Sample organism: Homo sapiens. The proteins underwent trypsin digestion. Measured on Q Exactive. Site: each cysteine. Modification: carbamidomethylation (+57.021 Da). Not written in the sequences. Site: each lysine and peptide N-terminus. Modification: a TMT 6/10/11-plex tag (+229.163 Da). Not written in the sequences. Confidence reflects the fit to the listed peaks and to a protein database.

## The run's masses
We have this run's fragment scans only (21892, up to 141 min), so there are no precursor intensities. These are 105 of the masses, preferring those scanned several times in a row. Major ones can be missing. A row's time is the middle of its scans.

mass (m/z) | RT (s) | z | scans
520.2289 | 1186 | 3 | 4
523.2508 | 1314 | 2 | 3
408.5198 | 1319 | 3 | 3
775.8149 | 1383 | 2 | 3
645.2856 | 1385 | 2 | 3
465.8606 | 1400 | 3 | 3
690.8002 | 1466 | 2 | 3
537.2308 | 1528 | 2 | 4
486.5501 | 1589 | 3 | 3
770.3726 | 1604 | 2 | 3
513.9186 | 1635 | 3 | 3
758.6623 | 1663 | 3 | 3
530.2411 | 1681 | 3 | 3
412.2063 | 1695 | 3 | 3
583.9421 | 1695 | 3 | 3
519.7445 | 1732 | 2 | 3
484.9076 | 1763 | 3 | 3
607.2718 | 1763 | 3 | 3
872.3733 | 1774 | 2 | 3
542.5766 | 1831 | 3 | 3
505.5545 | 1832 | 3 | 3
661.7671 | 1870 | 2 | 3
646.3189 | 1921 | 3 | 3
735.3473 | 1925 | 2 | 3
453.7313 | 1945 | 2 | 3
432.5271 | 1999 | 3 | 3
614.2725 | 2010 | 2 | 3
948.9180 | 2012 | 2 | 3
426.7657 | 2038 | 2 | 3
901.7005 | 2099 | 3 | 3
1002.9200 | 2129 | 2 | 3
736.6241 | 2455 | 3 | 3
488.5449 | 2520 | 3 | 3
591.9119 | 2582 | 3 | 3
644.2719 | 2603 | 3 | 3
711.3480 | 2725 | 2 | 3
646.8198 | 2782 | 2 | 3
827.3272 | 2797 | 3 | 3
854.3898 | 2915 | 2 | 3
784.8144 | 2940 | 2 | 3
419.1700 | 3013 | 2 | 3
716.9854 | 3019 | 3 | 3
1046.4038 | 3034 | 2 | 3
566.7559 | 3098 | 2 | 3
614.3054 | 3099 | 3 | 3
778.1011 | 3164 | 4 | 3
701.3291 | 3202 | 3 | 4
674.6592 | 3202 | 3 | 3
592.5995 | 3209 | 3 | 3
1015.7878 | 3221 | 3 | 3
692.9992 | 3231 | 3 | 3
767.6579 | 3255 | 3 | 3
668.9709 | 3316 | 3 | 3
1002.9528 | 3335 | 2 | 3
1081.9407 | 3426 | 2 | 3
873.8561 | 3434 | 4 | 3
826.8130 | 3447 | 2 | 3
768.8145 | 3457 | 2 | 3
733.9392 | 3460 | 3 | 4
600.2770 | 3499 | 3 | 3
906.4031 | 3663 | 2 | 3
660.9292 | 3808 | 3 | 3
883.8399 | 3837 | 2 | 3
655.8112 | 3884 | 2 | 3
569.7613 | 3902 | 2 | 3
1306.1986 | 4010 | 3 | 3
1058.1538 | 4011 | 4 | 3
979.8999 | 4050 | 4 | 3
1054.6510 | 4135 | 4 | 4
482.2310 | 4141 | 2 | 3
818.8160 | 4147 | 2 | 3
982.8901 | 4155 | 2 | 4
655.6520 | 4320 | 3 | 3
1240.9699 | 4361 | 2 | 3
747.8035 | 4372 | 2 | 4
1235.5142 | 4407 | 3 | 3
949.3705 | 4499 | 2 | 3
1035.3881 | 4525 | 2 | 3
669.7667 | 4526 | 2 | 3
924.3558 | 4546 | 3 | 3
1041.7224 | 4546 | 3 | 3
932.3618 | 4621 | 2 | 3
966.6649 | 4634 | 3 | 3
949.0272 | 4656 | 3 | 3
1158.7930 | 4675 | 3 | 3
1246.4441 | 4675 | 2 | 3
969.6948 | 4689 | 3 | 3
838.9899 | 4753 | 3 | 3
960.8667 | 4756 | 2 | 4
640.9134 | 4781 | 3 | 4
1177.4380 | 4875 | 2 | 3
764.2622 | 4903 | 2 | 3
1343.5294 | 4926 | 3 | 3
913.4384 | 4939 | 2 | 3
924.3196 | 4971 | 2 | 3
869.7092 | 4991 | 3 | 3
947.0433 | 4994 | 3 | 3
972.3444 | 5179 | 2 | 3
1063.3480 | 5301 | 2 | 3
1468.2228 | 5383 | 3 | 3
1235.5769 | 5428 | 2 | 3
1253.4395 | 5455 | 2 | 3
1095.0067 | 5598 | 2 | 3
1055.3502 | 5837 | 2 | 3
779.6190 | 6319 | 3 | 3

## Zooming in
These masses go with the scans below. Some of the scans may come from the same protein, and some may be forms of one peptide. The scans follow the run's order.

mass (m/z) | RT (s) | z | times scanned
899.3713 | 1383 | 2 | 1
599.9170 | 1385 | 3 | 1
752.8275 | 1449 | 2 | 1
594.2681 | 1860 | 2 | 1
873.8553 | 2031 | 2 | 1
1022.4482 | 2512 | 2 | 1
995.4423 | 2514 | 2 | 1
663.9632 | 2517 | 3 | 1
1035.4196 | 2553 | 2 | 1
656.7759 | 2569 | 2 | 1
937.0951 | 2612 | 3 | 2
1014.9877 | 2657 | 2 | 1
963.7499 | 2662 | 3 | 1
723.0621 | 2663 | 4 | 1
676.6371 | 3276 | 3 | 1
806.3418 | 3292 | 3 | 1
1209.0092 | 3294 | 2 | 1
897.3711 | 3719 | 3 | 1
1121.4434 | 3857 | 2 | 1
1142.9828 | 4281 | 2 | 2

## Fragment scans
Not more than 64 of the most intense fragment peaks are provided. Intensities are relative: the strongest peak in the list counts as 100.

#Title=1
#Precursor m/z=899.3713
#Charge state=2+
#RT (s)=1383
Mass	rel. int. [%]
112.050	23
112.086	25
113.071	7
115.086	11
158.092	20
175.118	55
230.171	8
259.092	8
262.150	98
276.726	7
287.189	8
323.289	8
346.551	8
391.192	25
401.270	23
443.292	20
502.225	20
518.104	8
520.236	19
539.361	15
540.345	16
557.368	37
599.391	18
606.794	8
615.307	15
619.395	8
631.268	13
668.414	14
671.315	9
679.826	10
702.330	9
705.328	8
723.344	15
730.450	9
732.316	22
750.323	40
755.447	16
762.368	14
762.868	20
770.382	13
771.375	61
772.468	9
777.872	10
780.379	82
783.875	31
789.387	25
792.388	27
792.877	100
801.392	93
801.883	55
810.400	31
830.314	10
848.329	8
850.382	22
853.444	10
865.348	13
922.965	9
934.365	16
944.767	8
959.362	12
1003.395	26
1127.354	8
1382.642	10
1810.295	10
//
Matched peaks: 112.086 (immonium R-NH3), 158.092 (y1-NH3), 175.118 (y1), 230.171 (cleaved tag), 262.150 (y2), 287.189 (b1), 391.192 (y3), 443.292 (b2), 502.225 (y4-H2O), 520.236 (y4), 599.391 (b3), 631.268 (y5-H2O), 668.414 (b4-H3PO4), 732.316 (y6-H2O), 750.323 (y6), 848.329 (y7-NH3), 850.382 (parent-H3PO4++), 865.348 (y7), 934.365 (y8-H3PO4)
Likeliest peptide: GRRS[+79.9663]S[+79.9663]DTEEESR (0.98)
Protein: Serine/Arginine-related protein 53 (RSRC1, Q96IZ7)

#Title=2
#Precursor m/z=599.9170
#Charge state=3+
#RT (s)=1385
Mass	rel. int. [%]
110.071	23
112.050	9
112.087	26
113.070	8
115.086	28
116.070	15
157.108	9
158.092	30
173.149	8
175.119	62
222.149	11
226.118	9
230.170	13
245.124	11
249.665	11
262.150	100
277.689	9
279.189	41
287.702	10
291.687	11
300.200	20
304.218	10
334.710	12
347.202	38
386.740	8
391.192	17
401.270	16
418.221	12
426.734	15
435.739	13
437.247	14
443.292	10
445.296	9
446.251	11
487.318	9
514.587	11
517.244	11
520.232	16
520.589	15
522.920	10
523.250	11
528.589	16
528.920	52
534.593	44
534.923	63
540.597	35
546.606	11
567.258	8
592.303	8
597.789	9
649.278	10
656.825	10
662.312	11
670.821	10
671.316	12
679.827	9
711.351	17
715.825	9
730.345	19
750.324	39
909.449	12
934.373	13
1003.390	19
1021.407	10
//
The same neutral mass as scan 1, in a different charge state and at about the same time. Shared peaks include scan 1's b2, y1, y2, y3, y4 and y6.
Matched peaks: 112.087 (immonium R-NH3), 157.108 (y1-H2O), 158.092 (y1-NH3), 175.119 (y1), 222.149 (b2++), 230.170 (cleaved tag), 245.124 (y2-NH3), 262.150 (y2), 291.687 (b3-NH3++), 300.200 (b3++), 334.710 (b4-H3PO4++), 391.192 (y3), 443.292 (b2), 520.232 (y4), 567.258 (parent-H3PO4+++), 649.278 (y5), 750.324 (y6), 934.373 (y8-H3PO4)
Likeliest peptide: GRRS[+79.9663]S[+79.9663]DTEEESR (0.55); alternatively GRRS[+79.9663]SDT[+79.9663]EEESR (0.40)
Positional isomers that this scan does not fully resolve.
Protein: Serine/Arginine-related protein 53 (RSRC1, Q96IZ7)

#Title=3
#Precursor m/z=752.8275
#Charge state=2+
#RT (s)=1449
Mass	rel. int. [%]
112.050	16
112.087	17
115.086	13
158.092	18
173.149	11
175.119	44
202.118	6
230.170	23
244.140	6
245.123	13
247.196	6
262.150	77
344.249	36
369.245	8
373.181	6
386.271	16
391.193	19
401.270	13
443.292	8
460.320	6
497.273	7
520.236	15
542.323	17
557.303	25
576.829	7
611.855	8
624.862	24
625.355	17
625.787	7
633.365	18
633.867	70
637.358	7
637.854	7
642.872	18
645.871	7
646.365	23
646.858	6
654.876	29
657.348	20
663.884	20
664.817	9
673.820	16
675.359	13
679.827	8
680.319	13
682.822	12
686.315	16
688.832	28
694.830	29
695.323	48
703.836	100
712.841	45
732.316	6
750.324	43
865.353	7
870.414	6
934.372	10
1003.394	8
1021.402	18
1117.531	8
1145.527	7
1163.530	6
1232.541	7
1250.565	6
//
Compared with scan 1, the neutral mass is about 293.09 Da lighter. The peaks in common include that scan's y1, y2, y3, y4, y6 and y7.
Matched peaks: 112.087 (immonium R-NH3), 158.092 (y1-NH3), 175.119 (y1), 230.170 (cleaved tag), 244.140 (y2-H2O), 245.123 (y2-NH3), 262.150 (y2), 373.181 (y3-H2O), 386.271 (b1), 391.193 (y3), 520.236 (y4), 542.323 (b3-H3PO4), 657.348 (b4-H3PO4), 703.836 (parent-H3PO4++), 732.316 (y6-H2O), 750.324 (y6), 865.353 (y7), 934.372 (y8-H3PO4), 1021.402 (y9-H3PO4), 1145.527 (b8-H3PO4)
Likeliest peptide: RSS[+79.9663]DTEEESR (0.90); alternatively RS[+79.9663]SDTEEESR (0.10)
Positional isomers that this scan does not fully resolve.
Protein: Serine/Arginine-related protein 53 (RSRC1, Q96IZ7)

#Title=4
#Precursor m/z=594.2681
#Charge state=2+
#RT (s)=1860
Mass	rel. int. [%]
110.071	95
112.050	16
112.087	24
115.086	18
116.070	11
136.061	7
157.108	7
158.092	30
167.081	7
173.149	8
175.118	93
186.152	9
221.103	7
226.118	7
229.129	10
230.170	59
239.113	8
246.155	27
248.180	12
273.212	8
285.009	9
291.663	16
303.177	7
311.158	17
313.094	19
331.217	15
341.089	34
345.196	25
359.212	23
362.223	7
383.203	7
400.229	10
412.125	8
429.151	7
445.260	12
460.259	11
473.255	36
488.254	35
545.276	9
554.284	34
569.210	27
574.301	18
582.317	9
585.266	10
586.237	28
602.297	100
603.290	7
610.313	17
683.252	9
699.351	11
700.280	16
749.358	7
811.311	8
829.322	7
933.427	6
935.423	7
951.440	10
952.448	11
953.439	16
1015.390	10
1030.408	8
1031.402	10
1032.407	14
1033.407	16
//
Matched peaks: 112.087 (immonium R-NH3), 157.108 (y1-H2O), 158.092 (y1-NH3), 175.118 (y1), 229.129 (y2-NH3), 230.170 (cleaved tag), 246.155 (y2), 313.094 (int(PY[+79.9663]-CO)), 331.217 (a1), 341.089 (int(PY[+79.9663])), 359.212 (b1), 412.125 (int(PY[+79.9663]A)), 460.259 (a2), 488.254 (b2), 545.276 (parent-H3PO4++), 569.210 (y4-NH3), 574.301 (a3), 585.266 (parent-H2O++), 586.237 (y4), 602.297 (b3), 683.252 (y5-NH3), 699.351 (b4), 700.280 (y5), 811.311 (y6-H2O), 829.322 (y6)
Likeliest peptide: EENPY[+79.9663]AR (0.99)
Protein: Pituitary tumor-transforming gene 1 protein-interacting protein (PTTG1IP, P53801)

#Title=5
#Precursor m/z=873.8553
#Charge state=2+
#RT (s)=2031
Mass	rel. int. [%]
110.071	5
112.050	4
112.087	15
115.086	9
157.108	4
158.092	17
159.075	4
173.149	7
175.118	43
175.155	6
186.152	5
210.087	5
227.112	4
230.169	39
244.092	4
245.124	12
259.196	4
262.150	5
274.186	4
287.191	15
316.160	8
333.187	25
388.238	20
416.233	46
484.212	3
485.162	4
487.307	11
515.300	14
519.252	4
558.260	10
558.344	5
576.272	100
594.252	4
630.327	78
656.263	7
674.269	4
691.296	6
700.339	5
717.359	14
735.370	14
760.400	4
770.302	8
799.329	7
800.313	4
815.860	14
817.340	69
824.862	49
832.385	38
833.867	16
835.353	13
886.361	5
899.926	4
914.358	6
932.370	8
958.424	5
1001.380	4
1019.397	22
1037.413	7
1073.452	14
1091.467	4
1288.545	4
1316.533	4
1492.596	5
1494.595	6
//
Matched peaks: 112.087 (immonium R-NH3), 157.108 (y1-H2O), 158.092 (y1-NH3), 159.075 (int(AS)), 175.118 (y1), 230.169 (cleaved tag), 244.092 (int(GGE)), 245.124 (y2-NH3), 259.196 (a1), 262.150 (y2), 287.191 (b1), 316.160 (y3-NH3), 333.187 (y3), 388.238 (a2), 416.233 (b2), 487.307 (a3), 515.300 (b3), 519.252 (y5), 558.260 (y6-H2O), 576.272 (y6), 630.327 (b4), 674.269 (y7-NH3), 691.296 (y7), 817.340 (y9-H2O), 824.862 (parent-H3PO4++), 835.353 (y9), 932.370 (y10-H2O), 958.424 (b8-H3PO4), 1019.397 (y11-H3PO4), 1073.452 (b9-H3PO4), 1316.533 (b12-H3PO4)
Likeliest peptide: GEVDS[+79.9663]N[+0.9840]GSDGGEASR (0.90)
Protein: Lysine-specific demethylase 3B (KDM3B, Q7LBC6)

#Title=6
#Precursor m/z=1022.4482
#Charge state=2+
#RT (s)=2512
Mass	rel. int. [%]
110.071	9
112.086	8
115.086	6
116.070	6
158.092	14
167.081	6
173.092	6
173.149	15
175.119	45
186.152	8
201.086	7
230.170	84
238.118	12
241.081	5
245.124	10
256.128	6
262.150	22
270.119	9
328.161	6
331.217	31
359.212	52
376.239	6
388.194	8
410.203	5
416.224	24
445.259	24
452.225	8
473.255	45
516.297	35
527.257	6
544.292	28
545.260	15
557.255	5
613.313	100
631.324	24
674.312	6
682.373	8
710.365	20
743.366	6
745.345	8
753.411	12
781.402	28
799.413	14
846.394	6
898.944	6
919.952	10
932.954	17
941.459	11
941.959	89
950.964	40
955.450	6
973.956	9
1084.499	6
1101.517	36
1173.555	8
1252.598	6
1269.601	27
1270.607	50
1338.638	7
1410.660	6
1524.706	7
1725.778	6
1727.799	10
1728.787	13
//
Matched peaks: 112.086 (immonium R-NH3), 158.092 (y1-NH3), 173.092 (int(TA)), 175.119 (y1), 201.086 (int(AE)), 230.170 (cleaved tag), 238.118 (int(ASP-H2O)), 245.124 (y2-NH3), 256.128 (int(ASP)), 262.150 (y2), 331.217 (a1), 359.212 (b1), 416.224 (y4-CH4SO), 445.259 (a2), 473.255 (b2), 516.297 (a3), 544.292 (b3), 613.313 (b4-H2O), 631.324 (b4), 674.312 (y6-CH4SO), 710.365 (b5-H2O), 745.345 (y7-CH4SO), 781.402 (b6-H2O), 799.413 (b6), 846.394 (y8-CH4SO)
Likeliest peptide: ENASPAPGT[+79.9663]TAEEAM[+15.9949]SR (0.50); alternatively ENASPAPGTT[+79.9663]AEEAM[+15.9949]SR (0.40)
Positional isomers that this scan does not fully resolve.
Protein: Large proline-rich protein BAG6 (BAG6, P46379)

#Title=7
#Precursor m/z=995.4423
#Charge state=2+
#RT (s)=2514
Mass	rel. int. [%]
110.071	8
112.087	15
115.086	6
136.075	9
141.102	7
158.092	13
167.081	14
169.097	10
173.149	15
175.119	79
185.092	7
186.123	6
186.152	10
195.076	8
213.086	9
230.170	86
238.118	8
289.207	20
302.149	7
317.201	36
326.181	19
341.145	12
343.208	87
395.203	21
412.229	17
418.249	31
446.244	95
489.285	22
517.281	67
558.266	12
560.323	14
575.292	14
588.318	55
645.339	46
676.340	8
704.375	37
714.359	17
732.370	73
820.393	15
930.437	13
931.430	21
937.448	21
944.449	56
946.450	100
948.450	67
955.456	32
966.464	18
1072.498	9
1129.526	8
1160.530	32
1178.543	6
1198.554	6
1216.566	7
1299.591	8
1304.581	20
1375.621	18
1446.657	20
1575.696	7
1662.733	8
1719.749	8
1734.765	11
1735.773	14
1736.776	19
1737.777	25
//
Matched peaks: 112.087 (immonium R-NH3), 136.075 (immonium Y), 141.102 (int(PA-CO)), 158.092 (y1-NH3), 167.081 (int(SP-H2O)), 169.097 (int(PA)), 175.119 (y1), 185.092 (int(SP)), 213.086 (int(PD)), 230.170 (cleaved tag), 289.207 (a1), 317.201 (b1), 326.181 (y3-NH3), 341.145 (int(PDQ)), 343.208 (y3), 412.229 (y4-H3PO4), 418.249 (a2), 446.244 (b2), 489.285 (a3), 517.281 (b3), 560.323 (a4), 575.292 (y5-H3PO4), 588.318 (b4), 645.339 (b5), 676.340 (y6-H3PO4), 704.375 (a6), 714.359 (b6-H2O), 732.370 (b6), 820.393 (y8-H3PO4), 944.449 (b8), 946.450 (parent-H3PO4++), 948.450 (y9-H3PO4), 1072.498 (b9), 1129.526 (b10), 1160.530 (y11-H3PO4), 1198.554 (b11-H2O), 1216.566 (b11), 1299.591 (b12-H2O), 1304.581 (y13-H3PO4), 1375.621 (y14-H3PO4), 1446.657 (y15-H3PO4), 1575.696 (y16-H3PO4)
Likeliest peptide: SEAAGSPDQGSTYS[+79.9663]PAR (0.99)
Protein: Chloride channel CLIC-like protein 1 (CLCC1, Q96S66)

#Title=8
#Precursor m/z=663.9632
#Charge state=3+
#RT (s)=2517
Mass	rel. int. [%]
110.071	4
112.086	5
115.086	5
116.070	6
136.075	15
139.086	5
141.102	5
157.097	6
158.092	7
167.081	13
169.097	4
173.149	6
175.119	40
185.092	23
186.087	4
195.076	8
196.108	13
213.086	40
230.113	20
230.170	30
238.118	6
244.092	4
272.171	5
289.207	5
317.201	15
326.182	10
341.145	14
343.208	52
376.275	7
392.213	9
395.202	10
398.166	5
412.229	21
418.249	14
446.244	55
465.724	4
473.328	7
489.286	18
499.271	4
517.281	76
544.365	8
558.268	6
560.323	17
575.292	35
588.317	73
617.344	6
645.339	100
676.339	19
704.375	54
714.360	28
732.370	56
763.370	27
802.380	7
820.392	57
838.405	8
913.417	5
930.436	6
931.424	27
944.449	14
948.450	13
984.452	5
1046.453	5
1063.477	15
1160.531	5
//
Same neutral mass as scan 7, in a different charge state and at about the same time. The peaks in common include that scan's b2, b3, b4, b5, b6, b8, y1 and y3.
Matched peaks: 112.086 (immonium R-NH3), 136.075 (immonium Y), 141.102 (int(PA-CO)), 157.097 (int(SP-CO)), 158.092 (y1-NH3), 167.081 (int(SP-H2O)), 169.097 (int(PA)), 175.119 (y1), 185.092 (int(SP)), 186.087 (int(QG)), 213.086 (int(PD)), 230.170 (cleaved tag), 244.092 (int(DQ)), 289.207 (a1), 317.201 (b1), 326.182 (y3-NH3), 341.145 (int(PDQ)), 343.208 (y3), 398.166 (int(PDQG)), 412.229 (y4-H3PO4), 418.249 (a2), 446.244 (b2), 489.286 (a3), 499.271 (b3-H2O), 517.281 (b3), 560.323 (a4), 575.292 (y5-H3PO4), 588.317 (b4), 617.344 (a5), 645.339 (b5), 676.339 (y6-H3PO4), 704.375 (a6), 714.360 (b6-H2O), 732.370 (b6), 763.370 (y7-H3PO4), 820.392 (y8-H3PO4), 944.449 (b8), 948.450 (y9-H3PO4), 1063.477 (y10-H3PO4), 1160.531 (y11-H3PO4)
Likeliest peptide: SEAAGSPDQGSTYS[+79.9663]PAR (0.99)
Protein: Chloride channel CLIC-like protein 1 (CLCC1, Q96S66)

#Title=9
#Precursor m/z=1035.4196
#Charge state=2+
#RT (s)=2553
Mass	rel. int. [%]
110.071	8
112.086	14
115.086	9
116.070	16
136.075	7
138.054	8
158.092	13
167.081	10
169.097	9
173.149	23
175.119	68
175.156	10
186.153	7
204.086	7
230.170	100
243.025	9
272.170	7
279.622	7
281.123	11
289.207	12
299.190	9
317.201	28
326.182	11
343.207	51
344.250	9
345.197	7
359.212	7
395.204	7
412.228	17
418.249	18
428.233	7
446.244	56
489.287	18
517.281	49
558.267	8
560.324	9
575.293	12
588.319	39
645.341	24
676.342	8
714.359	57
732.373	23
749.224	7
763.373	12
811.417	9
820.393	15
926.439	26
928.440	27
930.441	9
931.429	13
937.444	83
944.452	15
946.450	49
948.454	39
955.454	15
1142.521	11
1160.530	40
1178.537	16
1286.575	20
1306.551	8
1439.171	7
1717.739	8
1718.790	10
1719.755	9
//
Against scan 7, the neutral mass is about 79.95 Da heavier. The peaks in common include that scan's b1, b2, b3, b4, b5, y1 and y3.
Matched peaks: 112.086 (immonium R-NH3), 136.075 (immonium Y), 158.092 (y1-NH3), 169.097 (int(PA)), 175.119 (y1), 230.170 (cleaved tag), 289.207 (a1), 317.201 (b1), 326.182 (y3-NH3), 343.207 (y3), 412.228 (y4-H3PO4), 418.249 (a2), 428.233 (b2-H2O), 446.244 (b2), 489.287 (a3), 517.281 (b3), 560.324 (a4), 575.293 (y5-H3PO4), 588.319 (b4), 645.341 (b5), 676.342 (y6-H3PO4), 714.359 (b6-H3PO4), 763.373 (y7-H3PO4), 811.417 (b7-H3PO4), 820.393 (y8-H3PO4), 926.439 (b8-H3PO4), 948.454 (y9-H3PO4), 1160.530 (y11-H3PO4)
Likeliest peptide: SEAAGS[+79.9663]PDQGSTYS[+79.9663]PAR (0.99)
Protein: Chloride channel CLIC-like protein 1 (CLCC1, Q96S66)

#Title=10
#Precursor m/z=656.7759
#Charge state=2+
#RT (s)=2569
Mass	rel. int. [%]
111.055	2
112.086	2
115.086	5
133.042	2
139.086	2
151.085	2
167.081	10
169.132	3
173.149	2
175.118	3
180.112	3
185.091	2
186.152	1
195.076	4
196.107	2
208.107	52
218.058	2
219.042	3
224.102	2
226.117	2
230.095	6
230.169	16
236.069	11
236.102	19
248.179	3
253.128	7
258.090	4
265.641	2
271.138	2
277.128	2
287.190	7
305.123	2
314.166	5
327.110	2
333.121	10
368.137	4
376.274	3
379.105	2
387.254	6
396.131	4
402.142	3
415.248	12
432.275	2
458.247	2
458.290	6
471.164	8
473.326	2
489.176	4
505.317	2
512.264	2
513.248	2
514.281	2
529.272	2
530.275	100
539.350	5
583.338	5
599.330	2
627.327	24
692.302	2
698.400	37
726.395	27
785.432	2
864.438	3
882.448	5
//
Matched peaks: 133.042 (immonium C(cam)), 218.058 (y2-H2O), 230.095 (int(PC-CO)), 230.169 (cleaved tag), 236.069 (y2), 258.090 (int(PC)), 287.190 (b1), 333.121 (y3), 387.254 (a2), 402.142 (y4-H3PO4), 415.248 (b2), 489.176 (y5-H3PO4), 512.264 (b3-H2O), 513.248 (b3-NH3), 530.275 (b3), 599.330 (a4), 627.327 (b4), 698.400 (a5), 726.395 (b5), 882.448 (b7-H3PO4)
Likeliest peptide: GQDPVSS[+79.9663]PCG (0.95)
Protein: Chloride channel CLIC-like protein 1 (CLCC1, Q96S66)

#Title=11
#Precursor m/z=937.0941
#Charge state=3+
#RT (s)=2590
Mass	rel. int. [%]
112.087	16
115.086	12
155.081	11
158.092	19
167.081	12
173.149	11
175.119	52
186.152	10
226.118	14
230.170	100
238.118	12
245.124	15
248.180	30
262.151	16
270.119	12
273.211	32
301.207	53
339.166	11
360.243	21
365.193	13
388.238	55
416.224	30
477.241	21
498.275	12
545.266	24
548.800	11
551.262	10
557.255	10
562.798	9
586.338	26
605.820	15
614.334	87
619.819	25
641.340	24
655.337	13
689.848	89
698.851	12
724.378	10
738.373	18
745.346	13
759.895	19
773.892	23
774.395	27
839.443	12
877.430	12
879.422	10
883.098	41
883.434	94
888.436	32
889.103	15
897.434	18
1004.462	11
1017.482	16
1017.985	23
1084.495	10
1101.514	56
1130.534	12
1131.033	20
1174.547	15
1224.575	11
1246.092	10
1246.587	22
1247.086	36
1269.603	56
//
Matched peaks: 112.087 (immonium R-NH3), 158.092 (y1-NH3), 175.119 (y1), 226.118 (int(APG)), 230.170 (cleaved tag), 245.124 (y2-NH3), 262.151 (y2), 273.211 (a1), 301.207 (b1), 360.243 (a2), 388.238 (b2), 416.224 (y4-CH4SO), 498.275 (b7++), 545.266 (y5-CH4SO), 557.255 (int(PGTTAE)), 562.798 (b8++), 586.338 (a4), 614.334 (b4), 619.819 (b9++), 655.337 (b10++), 689.848 (b11-H3PO4++), 738.373 (b12-H3PO4++), 745.346 (y7-CH4SO), 773.892 (b13-H3PO4++), 774.395 (b13-H3PO4++ 13C), 839.443 (b6), 1004.462 (y10-CH4SO), 1101.514 (y11-CH4SO), 1269.603 (y13-CH4SO)
Likeliest peptide: ASPEPQRENAS[+79.9663]PAPGTTAEEAM[+15.9949]SR (0.98)
Protein: Large proline-rich protein BAG6 (BAG6, P46379)

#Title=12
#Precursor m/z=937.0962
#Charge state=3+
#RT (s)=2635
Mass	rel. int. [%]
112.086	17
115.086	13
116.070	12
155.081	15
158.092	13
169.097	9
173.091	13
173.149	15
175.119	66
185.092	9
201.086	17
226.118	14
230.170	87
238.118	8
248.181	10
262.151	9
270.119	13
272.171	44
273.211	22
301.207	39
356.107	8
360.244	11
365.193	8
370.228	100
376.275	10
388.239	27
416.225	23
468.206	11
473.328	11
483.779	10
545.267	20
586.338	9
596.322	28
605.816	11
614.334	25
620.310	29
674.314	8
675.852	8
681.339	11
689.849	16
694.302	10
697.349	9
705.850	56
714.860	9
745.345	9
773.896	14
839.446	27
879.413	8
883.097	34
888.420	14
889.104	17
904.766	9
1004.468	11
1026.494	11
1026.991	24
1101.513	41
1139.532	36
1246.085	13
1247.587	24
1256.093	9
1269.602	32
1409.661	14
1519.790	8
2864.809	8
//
Same precursor as scan 11. The peaks in common include scan 11's b1, b2, b4, b6, y1 and y2.
Matched peaks: 112.086 (immonium R-NH3), 158.092 (y1-NH3), 175.119 (y1), 226.118 (int(APG)), 230.170 (cleaved tag), 262.151 (y2), 273.211 (a1), 301.207 (b1), 360.244 (a2), 370.228 (b2-H2O), 388.239 (b2), 416.225 (y4-CH4SO), 545.267 (y5-CH4SO), 586.338 (a4), 596.322 (b4-H2O), 614.334 (b4), 674.314 (y6-CH4SO), 689.849 (b11-H3PO4++), 745.345 (y7-CH4SO), 773.896 (b13-H3PO4++), 839.446 (b6), 1004.468 (y10-CH4SO), 1101.513 (y11-CH4SO), 1269.602 (y13-CH4SO)
Likeliest peptide: ASPEPQRENAS[+79.9663]PAPGTTAEEAM[+15.9949]SR (0.65); alternatively AS[+79.9663]PEPQRENASPAPGTTAEEAM[+15.9949]SR (0.25)
Positional isomers that this scan does not fully resolve.
Protein: Large proline-rich protein BAG6 (BAG6, P46379)

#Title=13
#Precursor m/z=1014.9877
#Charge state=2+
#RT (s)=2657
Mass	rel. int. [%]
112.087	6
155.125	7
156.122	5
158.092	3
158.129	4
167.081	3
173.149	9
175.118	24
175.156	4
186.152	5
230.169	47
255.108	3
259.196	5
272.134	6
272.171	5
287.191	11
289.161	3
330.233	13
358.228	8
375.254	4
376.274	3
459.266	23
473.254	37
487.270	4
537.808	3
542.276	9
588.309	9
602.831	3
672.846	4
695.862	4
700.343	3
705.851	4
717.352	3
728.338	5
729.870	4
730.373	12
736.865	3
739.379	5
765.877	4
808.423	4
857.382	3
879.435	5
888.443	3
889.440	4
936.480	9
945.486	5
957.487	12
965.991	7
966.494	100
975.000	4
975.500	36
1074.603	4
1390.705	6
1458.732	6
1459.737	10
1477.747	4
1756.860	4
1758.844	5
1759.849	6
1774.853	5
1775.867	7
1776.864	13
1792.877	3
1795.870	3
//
Matched peaks: 112.087 (immonium R-NH3), 158.092 (y1-NH3), 175.118 (y1), 230.169 (cleaved tag), 259.196 (a1), 272.134 (y2-NH3), 287.191 (b1), 289.161 (y2), 330.233 (a2), 358.228 (b2), 459.266 (y4), 473.254 (b3), 537.808 (y7++), 542.276 (b4-H3PO4), 588.309 (y5), 717.352 (y6), 728.338 (b6-H3PO4), 729.870 (y11-H3PO4++), 736.865 (b10-H3PO4++), 857.382 (b7-H3PO4), 965.991 (parent-H3PO4++), 1074.603 (y7), 1458.732 (y11-H3PO4), 1756.860 (b13-H3PO4)
Likeliest peptide: GADS[+79.9663]GEEKEEGINR (0.99)
Protein: Protein PBDC1 (PBDC1, Q9BVG4)

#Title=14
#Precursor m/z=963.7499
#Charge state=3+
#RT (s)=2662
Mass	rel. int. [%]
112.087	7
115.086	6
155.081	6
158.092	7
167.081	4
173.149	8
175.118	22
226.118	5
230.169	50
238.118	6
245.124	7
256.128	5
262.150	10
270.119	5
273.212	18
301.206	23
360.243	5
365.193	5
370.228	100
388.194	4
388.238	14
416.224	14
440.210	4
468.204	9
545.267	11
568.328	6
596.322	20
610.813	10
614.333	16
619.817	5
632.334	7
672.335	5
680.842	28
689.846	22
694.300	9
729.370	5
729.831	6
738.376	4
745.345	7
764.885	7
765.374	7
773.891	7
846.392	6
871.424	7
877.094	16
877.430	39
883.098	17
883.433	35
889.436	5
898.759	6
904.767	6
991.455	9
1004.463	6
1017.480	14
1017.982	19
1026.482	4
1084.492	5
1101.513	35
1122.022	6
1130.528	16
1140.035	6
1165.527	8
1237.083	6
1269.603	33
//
Matched peaks: 112.087 (immonium R-NH3), 158.092 (y1-NH3), 175.118 (y1), 226.118 (int(APG)), 230.169 (cleaved tag), 238.118 (int(ASP-H2O)), 245.124 (y2-NH3), 256.128 (int(ASP)), 262.150 (y2), 273.212 (a1), 301.206 (b1), 370.228 (b2-H3PO4), 416.224 (y4-CH4SO), 440.210 (a2), 468.204 (b2), 545.267 (y5-CH4SO), 596.322 (b4-H3PO4), 610.813 (b9-H3PO4++), 689.846 (b11-H3PO4++), 694.300 (b4), 729.831 (b11-H2O++), 738.376 (b12-H3PO4++), 745.345 (y7-CH4SO), 773.891 (b13-H3PO4++)
Likeliest peptide: AS[+79.9663]PEPQRENASPAPGTT[+79.9663]AEEAM[+15.9949]SR (0.40); alternatively AS[+79.9663]PEPQRENASPAPGT[+79.9663]TAEEAM[+15.9949]SR (0.35)
Positional isomers that this scan does not fully resolve.
Protein: Large proline-rich protein BAG6 (BAG6, P46379), if the peptide is right

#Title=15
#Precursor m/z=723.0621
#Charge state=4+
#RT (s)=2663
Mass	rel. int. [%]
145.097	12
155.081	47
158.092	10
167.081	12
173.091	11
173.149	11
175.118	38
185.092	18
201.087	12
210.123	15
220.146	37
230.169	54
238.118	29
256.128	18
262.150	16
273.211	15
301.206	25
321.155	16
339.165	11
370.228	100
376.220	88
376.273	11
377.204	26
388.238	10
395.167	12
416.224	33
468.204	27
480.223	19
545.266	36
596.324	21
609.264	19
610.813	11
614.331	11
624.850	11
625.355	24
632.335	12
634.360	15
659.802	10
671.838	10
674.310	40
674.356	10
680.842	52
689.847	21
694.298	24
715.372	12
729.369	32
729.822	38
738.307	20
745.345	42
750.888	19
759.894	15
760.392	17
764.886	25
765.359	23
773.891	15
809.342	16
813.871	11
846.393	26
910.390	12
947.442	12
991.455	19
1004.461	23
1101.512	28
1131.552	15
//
Compared with scan 11, the neutral mass is about 79.96 Da heavier. Shared peaks include scan 11's b1, y1 and y2. Shifted by that mass, divided by the ion's charge: that scan's b2 to 468.204, b4 to 694.298, b9++ to 659.802.
Matched peaks: 158.092 (y1-NH3), 175.118 (y1), 230.169 (cleaved tag), 238.118 (int(ASP-H2O)), 256.128 (int(ASP)), 262.150 (y2), 273.211 (a1), 301.206 (b1), 370.228 (b2-H3PO4), 416.224 (y4-CH4SO), 468.204 (b2), 480.223 (y4), 545.266 (y5-CH4SO), 596.324 (b4-H3PO4), 609.264 (y5), 610.813 (b9-H3PO4++), 659.802 (b9++), 674.310 (y6-CH4SO), 689.847 (b11-H3PO4++), 694.298 (b4), 738.307 (y6), 745.345 (y7-CH4SO), 773.891 (b13-H3PO4++), 809.342 (y7), 813.871 (b13-H2O++), 846.393 (y8-CH4SO), 910.390 (y8)
Likeliest peptide: AS[+79.9663]PEPQRENASPAPGT[+79.9663]TAEEAM[+15.9949]SR (0.65); alternatively AS[+79.9663]PEPQRENAS[+79.9663]PAPGTTAEEAM[+15.9949]SR (0.30)
Positional isomers that this scan does not fully resolve.
Protein: Large proline-rich protein BAG6 (BAG6, P46379)

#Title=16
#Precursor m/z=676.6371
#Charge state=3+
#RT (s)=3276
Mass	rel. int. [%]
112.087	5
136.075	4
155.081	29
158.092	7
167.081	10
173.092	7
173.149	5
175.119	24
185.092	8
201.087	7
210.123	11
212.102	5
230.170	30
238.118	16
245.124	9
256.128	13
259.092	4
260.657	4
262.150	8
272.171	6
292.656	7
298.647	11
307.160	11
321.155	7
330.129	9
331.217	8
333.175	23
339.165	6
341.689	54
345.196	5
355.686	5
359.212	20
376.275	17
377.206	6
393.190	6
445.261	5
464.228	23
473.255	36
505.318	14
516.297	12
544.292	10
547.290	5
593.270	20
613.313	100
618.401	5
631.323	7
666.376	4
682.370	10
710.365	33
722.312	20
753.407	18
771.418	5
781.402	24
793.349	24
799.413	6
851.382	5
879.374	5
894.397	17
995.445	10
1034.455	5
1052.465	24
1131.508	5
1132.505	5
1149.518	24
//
Matched peaks: 112.087 (immonium R-NH3), 155.081 (int(PG)), 158.092 (y1-NH3), 173.092 (int(TA)), 175.119 (y1), 201.087 (int(AE)), 230.170 (cleaved tag), 238.118 (int(PGT-H2O)), 245.124 (y2-NH3), 256.128 (int(PGT)), 259.092 (int(EE)), 262.150 (y2), 330.129 (int(AEE)), 331.217 (a1), 359.212 (b1), 393.190 (y3), 445.261 (a2), 464.228 (y4), 473.255 (b2), 516.297 (a3), 544.292 (b3), 593.270 (y5), 613.313 (b4-H3PO4), 710.365 (b5-H3PO4), 722.312 (y6), 781.402 (b6-H3PO4), 793.349 (y7), 851.382 (a6), 879.374 (b6), 894.397 (y8), 995.445 (y9), 1034.455 (y10-H2O), 1052.465 (y10), 1131.508 (y11-H2O), 1132.505 (y11-H2O 13C), 1149.518 (y11)
Likeliest peptide: ENAS[+79.9663]PAPGTTAEEAMSR (0.99)
Protein: Large proline-rich protein BAG6 (BAG6, P46379)

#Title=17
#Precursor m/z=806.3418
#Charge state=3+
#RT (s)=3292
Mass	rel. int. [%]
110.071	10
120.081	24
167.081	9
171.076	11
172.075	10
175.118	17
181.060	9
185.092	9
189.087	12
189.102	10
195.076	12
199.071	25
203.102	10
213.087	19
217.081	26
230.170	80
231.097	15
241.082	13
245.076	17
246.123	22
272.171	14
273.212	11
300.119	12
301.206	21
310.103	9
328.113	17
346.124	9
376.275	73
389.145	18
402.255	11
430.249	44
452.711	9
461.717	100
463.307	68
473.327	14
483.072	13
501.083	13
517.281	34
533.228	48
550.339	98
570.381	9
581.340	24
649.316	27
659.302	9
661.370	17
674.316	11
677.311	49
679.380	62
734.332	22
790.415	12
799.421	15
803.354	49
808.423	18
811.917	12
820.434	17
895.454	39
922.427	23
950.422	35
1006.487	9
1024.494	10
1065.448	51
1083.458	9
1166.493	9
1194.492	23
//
Matched peaks: 120.081 (immonium F), 189.087 (int(ES-CO)), 199.071 (int(ES-H2O)), 203.102 (int(ET-CO)), 213.087 (int(ET-H2O)), 217.081 (int(ES)), 230.170 (cleaved tag), 231.097 (int(ET)), 245.076 (int(DE)), 273.212 (a1), 301.206 (b1), 328.113 (int(DET-H2O)), 346.124 (int(DET)), 376.275 (y1), 402.255 (a2), 430.249 (b2), 463.307 (y2), 517.281 (b3), 550.339 (y3), 649.316 (a4), 659.302 (b4-H2O), 661.370 (y4-H2O), 677.311 (b4), 679.380 (y4), 734.332 (b5), 790.415 (y5-H2O), 803.354 (b6-H3PO4), 808.423 (y5), 895.454 (y6), 950.422 (b7-H3PO4), 1006.487 (y7-H2O), 1024.494 (y7), 1065.448 (b8-H3PO4), 1194.492 (b9-H3PO4)
Likeliest peptide: AESCGS[+79.9663]FDETESEESSK (0.99)
Protein: Sorting nexin-24 (SNX24, Q9Y343)

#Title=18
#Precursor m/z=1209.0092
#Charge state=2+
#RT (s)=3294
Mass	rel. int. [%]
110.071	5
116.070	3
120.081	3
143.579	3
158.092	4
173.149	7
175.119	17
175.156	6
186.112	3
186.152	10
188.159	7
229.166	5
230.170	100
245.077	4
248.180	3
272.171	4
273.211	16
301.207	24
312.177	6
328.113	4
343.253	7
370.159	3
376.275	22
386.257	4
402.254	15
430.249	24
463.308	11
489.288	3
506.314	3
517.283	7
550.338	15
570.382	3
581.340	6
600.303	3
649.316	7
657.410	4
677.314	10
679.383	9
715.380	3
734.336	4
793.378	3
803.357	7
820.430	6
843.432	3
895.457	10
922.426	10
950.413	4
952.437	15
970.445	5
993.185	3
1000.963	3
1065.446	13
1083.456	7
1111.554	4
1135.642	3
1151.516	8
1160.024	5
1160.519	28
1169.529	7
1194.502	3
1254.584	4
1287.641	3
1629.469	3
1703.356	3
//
Same neutral mass as scan 17, at another charge and at about the same time. Shared peaks include that scan's b3, b4, b5, y1, y2, y3, y4 and y6.
Matched peaks: 120.081 (immonium F), 230.170 (cleaved tag), 273.211 (a1), 301.207 (b1), 376.275 (y1), 402.254 (a2), 430.249 (b2), 463.308 (y2), 489.288 (a3), 517.283 (b3), 550.338 (y3), 649.316 (a4), 677.314 (b4), 679.383 (y4), 734.336 (b5), 803.357 (b6-H3PO4), 895.457 (y6), 950.413 (b7-H3PO4), 1065.446 (b8-H3PO4), 1160.024 (parent-H3PO4++), 1194.502 (b9-H3PO4), 1254.584 (y9)
Likeliest peptide: AESCGS[+79.9663]FDETESEESSK (0.99)
Protein: Sorting nexin-24 (SNX24, Q9Y343)

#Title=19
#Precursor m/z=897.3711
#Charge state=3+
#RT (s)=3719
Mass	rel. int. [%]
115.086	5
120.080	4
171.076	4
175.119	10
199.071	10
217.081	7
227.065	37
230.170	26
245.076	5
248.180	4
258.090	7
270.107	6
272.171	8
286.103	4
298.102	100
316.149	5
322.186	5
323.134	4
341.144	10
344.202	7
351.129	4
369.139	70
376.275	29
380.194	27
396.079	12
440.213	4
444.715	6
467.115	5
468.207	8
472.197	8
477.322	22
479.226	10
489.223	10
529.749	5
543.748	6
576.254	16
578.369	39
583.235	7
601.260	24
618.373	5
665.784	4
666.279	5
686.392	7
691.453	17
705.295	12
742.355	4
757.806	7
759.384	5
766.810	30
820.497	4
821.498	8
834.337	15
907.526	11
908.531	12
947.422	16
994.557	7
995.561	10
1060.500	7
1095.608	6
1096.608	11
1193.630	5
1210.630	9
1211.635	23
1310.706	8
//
Matched peaks: 175.119 (y1), 230.170 (cleaved tag), 316.149 (int(SDI)), 380.194 (b4++), 444.715 (b5++), 472.197 (y4-NH3), 479.226 (b6-H3PO4++), 489.223 (y4), 543.748 (b7-H3PO4++), 576.254 (y5), 601.260 (b8-H3PO4++), 665.784 (b9-H3PO4++), 705.295 (y6), 742.355 (b4-NH3), 759.384 (b4), 766.810 (b11-H3PO4++), 834.337 (y7), 947.422 (y8), 1060.500 (y9)
Likeliest peptide: EREDES[+79.9663]EDESDILEESPCGR (0.99)
Protein: Nuclear receptor-binding protein 2 (NRBP2, Q9NSY0)

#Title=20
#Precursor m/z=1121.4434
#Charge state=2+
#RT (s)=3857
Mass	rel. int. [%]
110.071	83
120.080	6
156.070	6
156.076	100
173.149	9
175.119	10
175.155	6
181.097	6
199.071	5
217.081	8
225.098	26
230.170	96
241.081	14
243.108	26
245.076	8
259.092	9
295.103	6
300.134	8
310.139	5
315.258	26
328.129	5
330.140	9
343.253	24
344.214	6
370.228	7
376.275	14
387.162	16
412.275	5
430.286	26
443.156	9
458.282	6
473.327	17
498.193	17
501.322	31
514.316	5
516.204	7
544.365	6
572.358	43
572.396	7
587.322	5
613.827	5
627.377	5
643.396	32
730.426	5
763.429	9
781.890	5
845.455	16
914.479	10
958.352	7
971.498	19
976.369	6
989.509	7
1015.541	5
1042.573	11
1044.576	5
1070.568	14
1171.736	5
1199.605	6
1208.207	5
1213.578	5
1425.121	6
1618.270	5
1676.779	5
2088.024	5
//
Matched peaks: 110.071 (immonium H), 120.080 (immonium F), 156.076 (y1), 217.081 (int(DE-CO)), 225.098 (y2-H2O), 230.170 (cleaved tag), 243.108 (y2), 245.076 (int(DE)), 315.258 (a1), 330.140 (y3), 343.253 (b1), 387.162 (y4), 412.275 (b2-H2O), 430.286 (b2), 473.327 (a3), 498.193 (y5-H2O), 501.322 (b3), 516.204 (y5), 544.365 (a4), 572.358 (b4), 643.396 (b5), 730.426 (b6), 845.455 (b7), 914.479 (b8-H3PO4), 971.498 (b9-H3PO4), 976.369 (y9-H3PO4), 1070.568 (b10-H3PO4), 1199.605 (b11-H3PO4)
Likeliest peptide: ISAAASDS[+79.9663]GVES[+79.9663]FDEGSSH (0.99)
Protein: Epidermal growth factor receptor kinase substrate 8 (EPS8, Q12929)

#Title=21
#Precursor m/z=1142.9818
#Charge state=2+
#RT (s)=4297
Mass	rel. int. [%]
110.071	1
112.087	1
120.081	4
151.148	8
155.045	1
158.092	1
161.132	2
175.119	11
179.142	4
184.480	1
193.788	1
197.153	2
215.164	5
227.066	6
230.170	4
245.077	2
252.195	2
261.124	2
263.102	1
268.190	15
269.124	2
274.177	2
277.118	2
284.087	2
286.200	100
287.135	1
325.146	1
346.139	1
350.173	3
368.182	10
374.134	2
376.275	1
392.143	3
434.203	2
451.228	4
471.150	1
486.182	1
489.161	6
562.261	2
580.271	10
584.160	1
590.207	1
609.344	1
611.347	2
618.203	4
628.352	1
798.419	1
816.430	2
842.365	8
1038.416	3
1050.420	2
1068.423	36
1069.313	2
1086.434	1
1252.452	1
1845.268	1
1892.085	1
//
Matched peaks: -
Likeliest peptide: none found

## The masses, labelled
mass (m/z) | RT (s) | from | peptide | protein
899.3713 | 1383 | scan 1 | GRRS[+79.9663]S[+79.9663]DTEEESR | RSRC1
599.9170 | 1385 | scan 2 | GRRS[+79.9663]S[+79.9663]DTEEESR (site uncertain) | RSRC1
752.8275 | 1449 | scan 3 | RSS[+79.9663]DTEEESR (site uncertain) | RSRC1
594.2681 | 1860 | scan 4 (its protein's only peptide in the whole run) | EENPY[+79.9663]AR | PTTG1IP (rests on one peptide)
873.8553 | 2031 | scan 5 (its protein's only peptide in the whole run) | GEVDS[+79.9663]N[+0.9840]GSDGGEASR | KDM3B (rests on one peptide)
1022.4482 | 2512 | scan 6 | ENASPAPGT[+79.9663]TAEEAM[+15.9949]SR (site uncertain) | BAG6
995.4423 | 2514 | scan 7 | SEAAGSPDQGSTYS[+79.9663]PAR | CLCC1
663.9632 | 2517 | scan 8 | SEAAGSPDQGSTYS[+79.9663]PAR | CLCC1
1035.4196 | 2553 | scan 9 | SEAAGS[+79.9663]PDQGSTYS[+79.9663]PAR | CLCC1
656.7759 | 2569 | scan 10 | GQDPVSS[+79.9663]PCG | CLCC1
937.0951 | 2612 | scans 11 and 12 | ASPEPQRENAS[+79.9663]PAPGTTAEEAM[+15.9949]SR | BAG6
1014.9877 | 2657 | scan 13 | GADS[+79.9663]GEEKEEGINR | PBDC1
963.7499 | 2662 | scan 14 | AS[+79.9663]PEPQRENASPAPGTT[+79.9663]AEEAM[+15.9949]SR (only a guess) | BAG6, if the peptide is right
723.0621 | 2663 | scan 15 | AS[+79.9663]PEPQRENASPAPGT[+79.9663]TAEEAM[+15.9949]SR (site uncertain) | BAG6
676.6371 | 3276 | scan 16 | ENAS[+79.9663]PAPGTTAEEAMSR | BAG6
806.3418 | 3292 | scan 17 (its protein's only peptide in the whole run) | AESCGS[+79.9663]FDETESEESSK | SNX24 (rests on one peptide)
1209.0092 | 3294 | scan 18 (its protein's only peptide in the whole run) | AESCGS[+79.9663]FDETESEESSK | SNX24 (rests on one peptide)
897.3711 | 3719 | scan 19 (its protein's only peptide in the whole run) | EREDES[+79.9663]EDESDILEESPCGR | NRBP2 (rests on one peptide)
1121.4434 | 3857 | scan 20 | ISAAASDS[+79.9663]GVES[+79.9663]FDEGSSH | EPS8
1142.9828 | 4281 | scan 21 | unassigned | -

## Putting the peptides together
- Scans 1, 2 and 3: 2 peptides of Serine/Arginine-related protein 53 (RSRC1, Q96IZ7). These scans cover residues 2-13 of its 334 residues.
- Scans 6, 11, 12, 15 and 16: 2 peptides of Large proline-rich protein BAG6 (BAG6, P46379). These scans cover residues 963-986 of its 1132 residues. Scan 14 may belong here too.
- Scans 7, 8, 9 and 10: 2 peptides of Chloride channel CLIC-like protein 1 (CLCC1, Q96S66). These scans cover residues 519-535 and 542-551 of its 551 residues.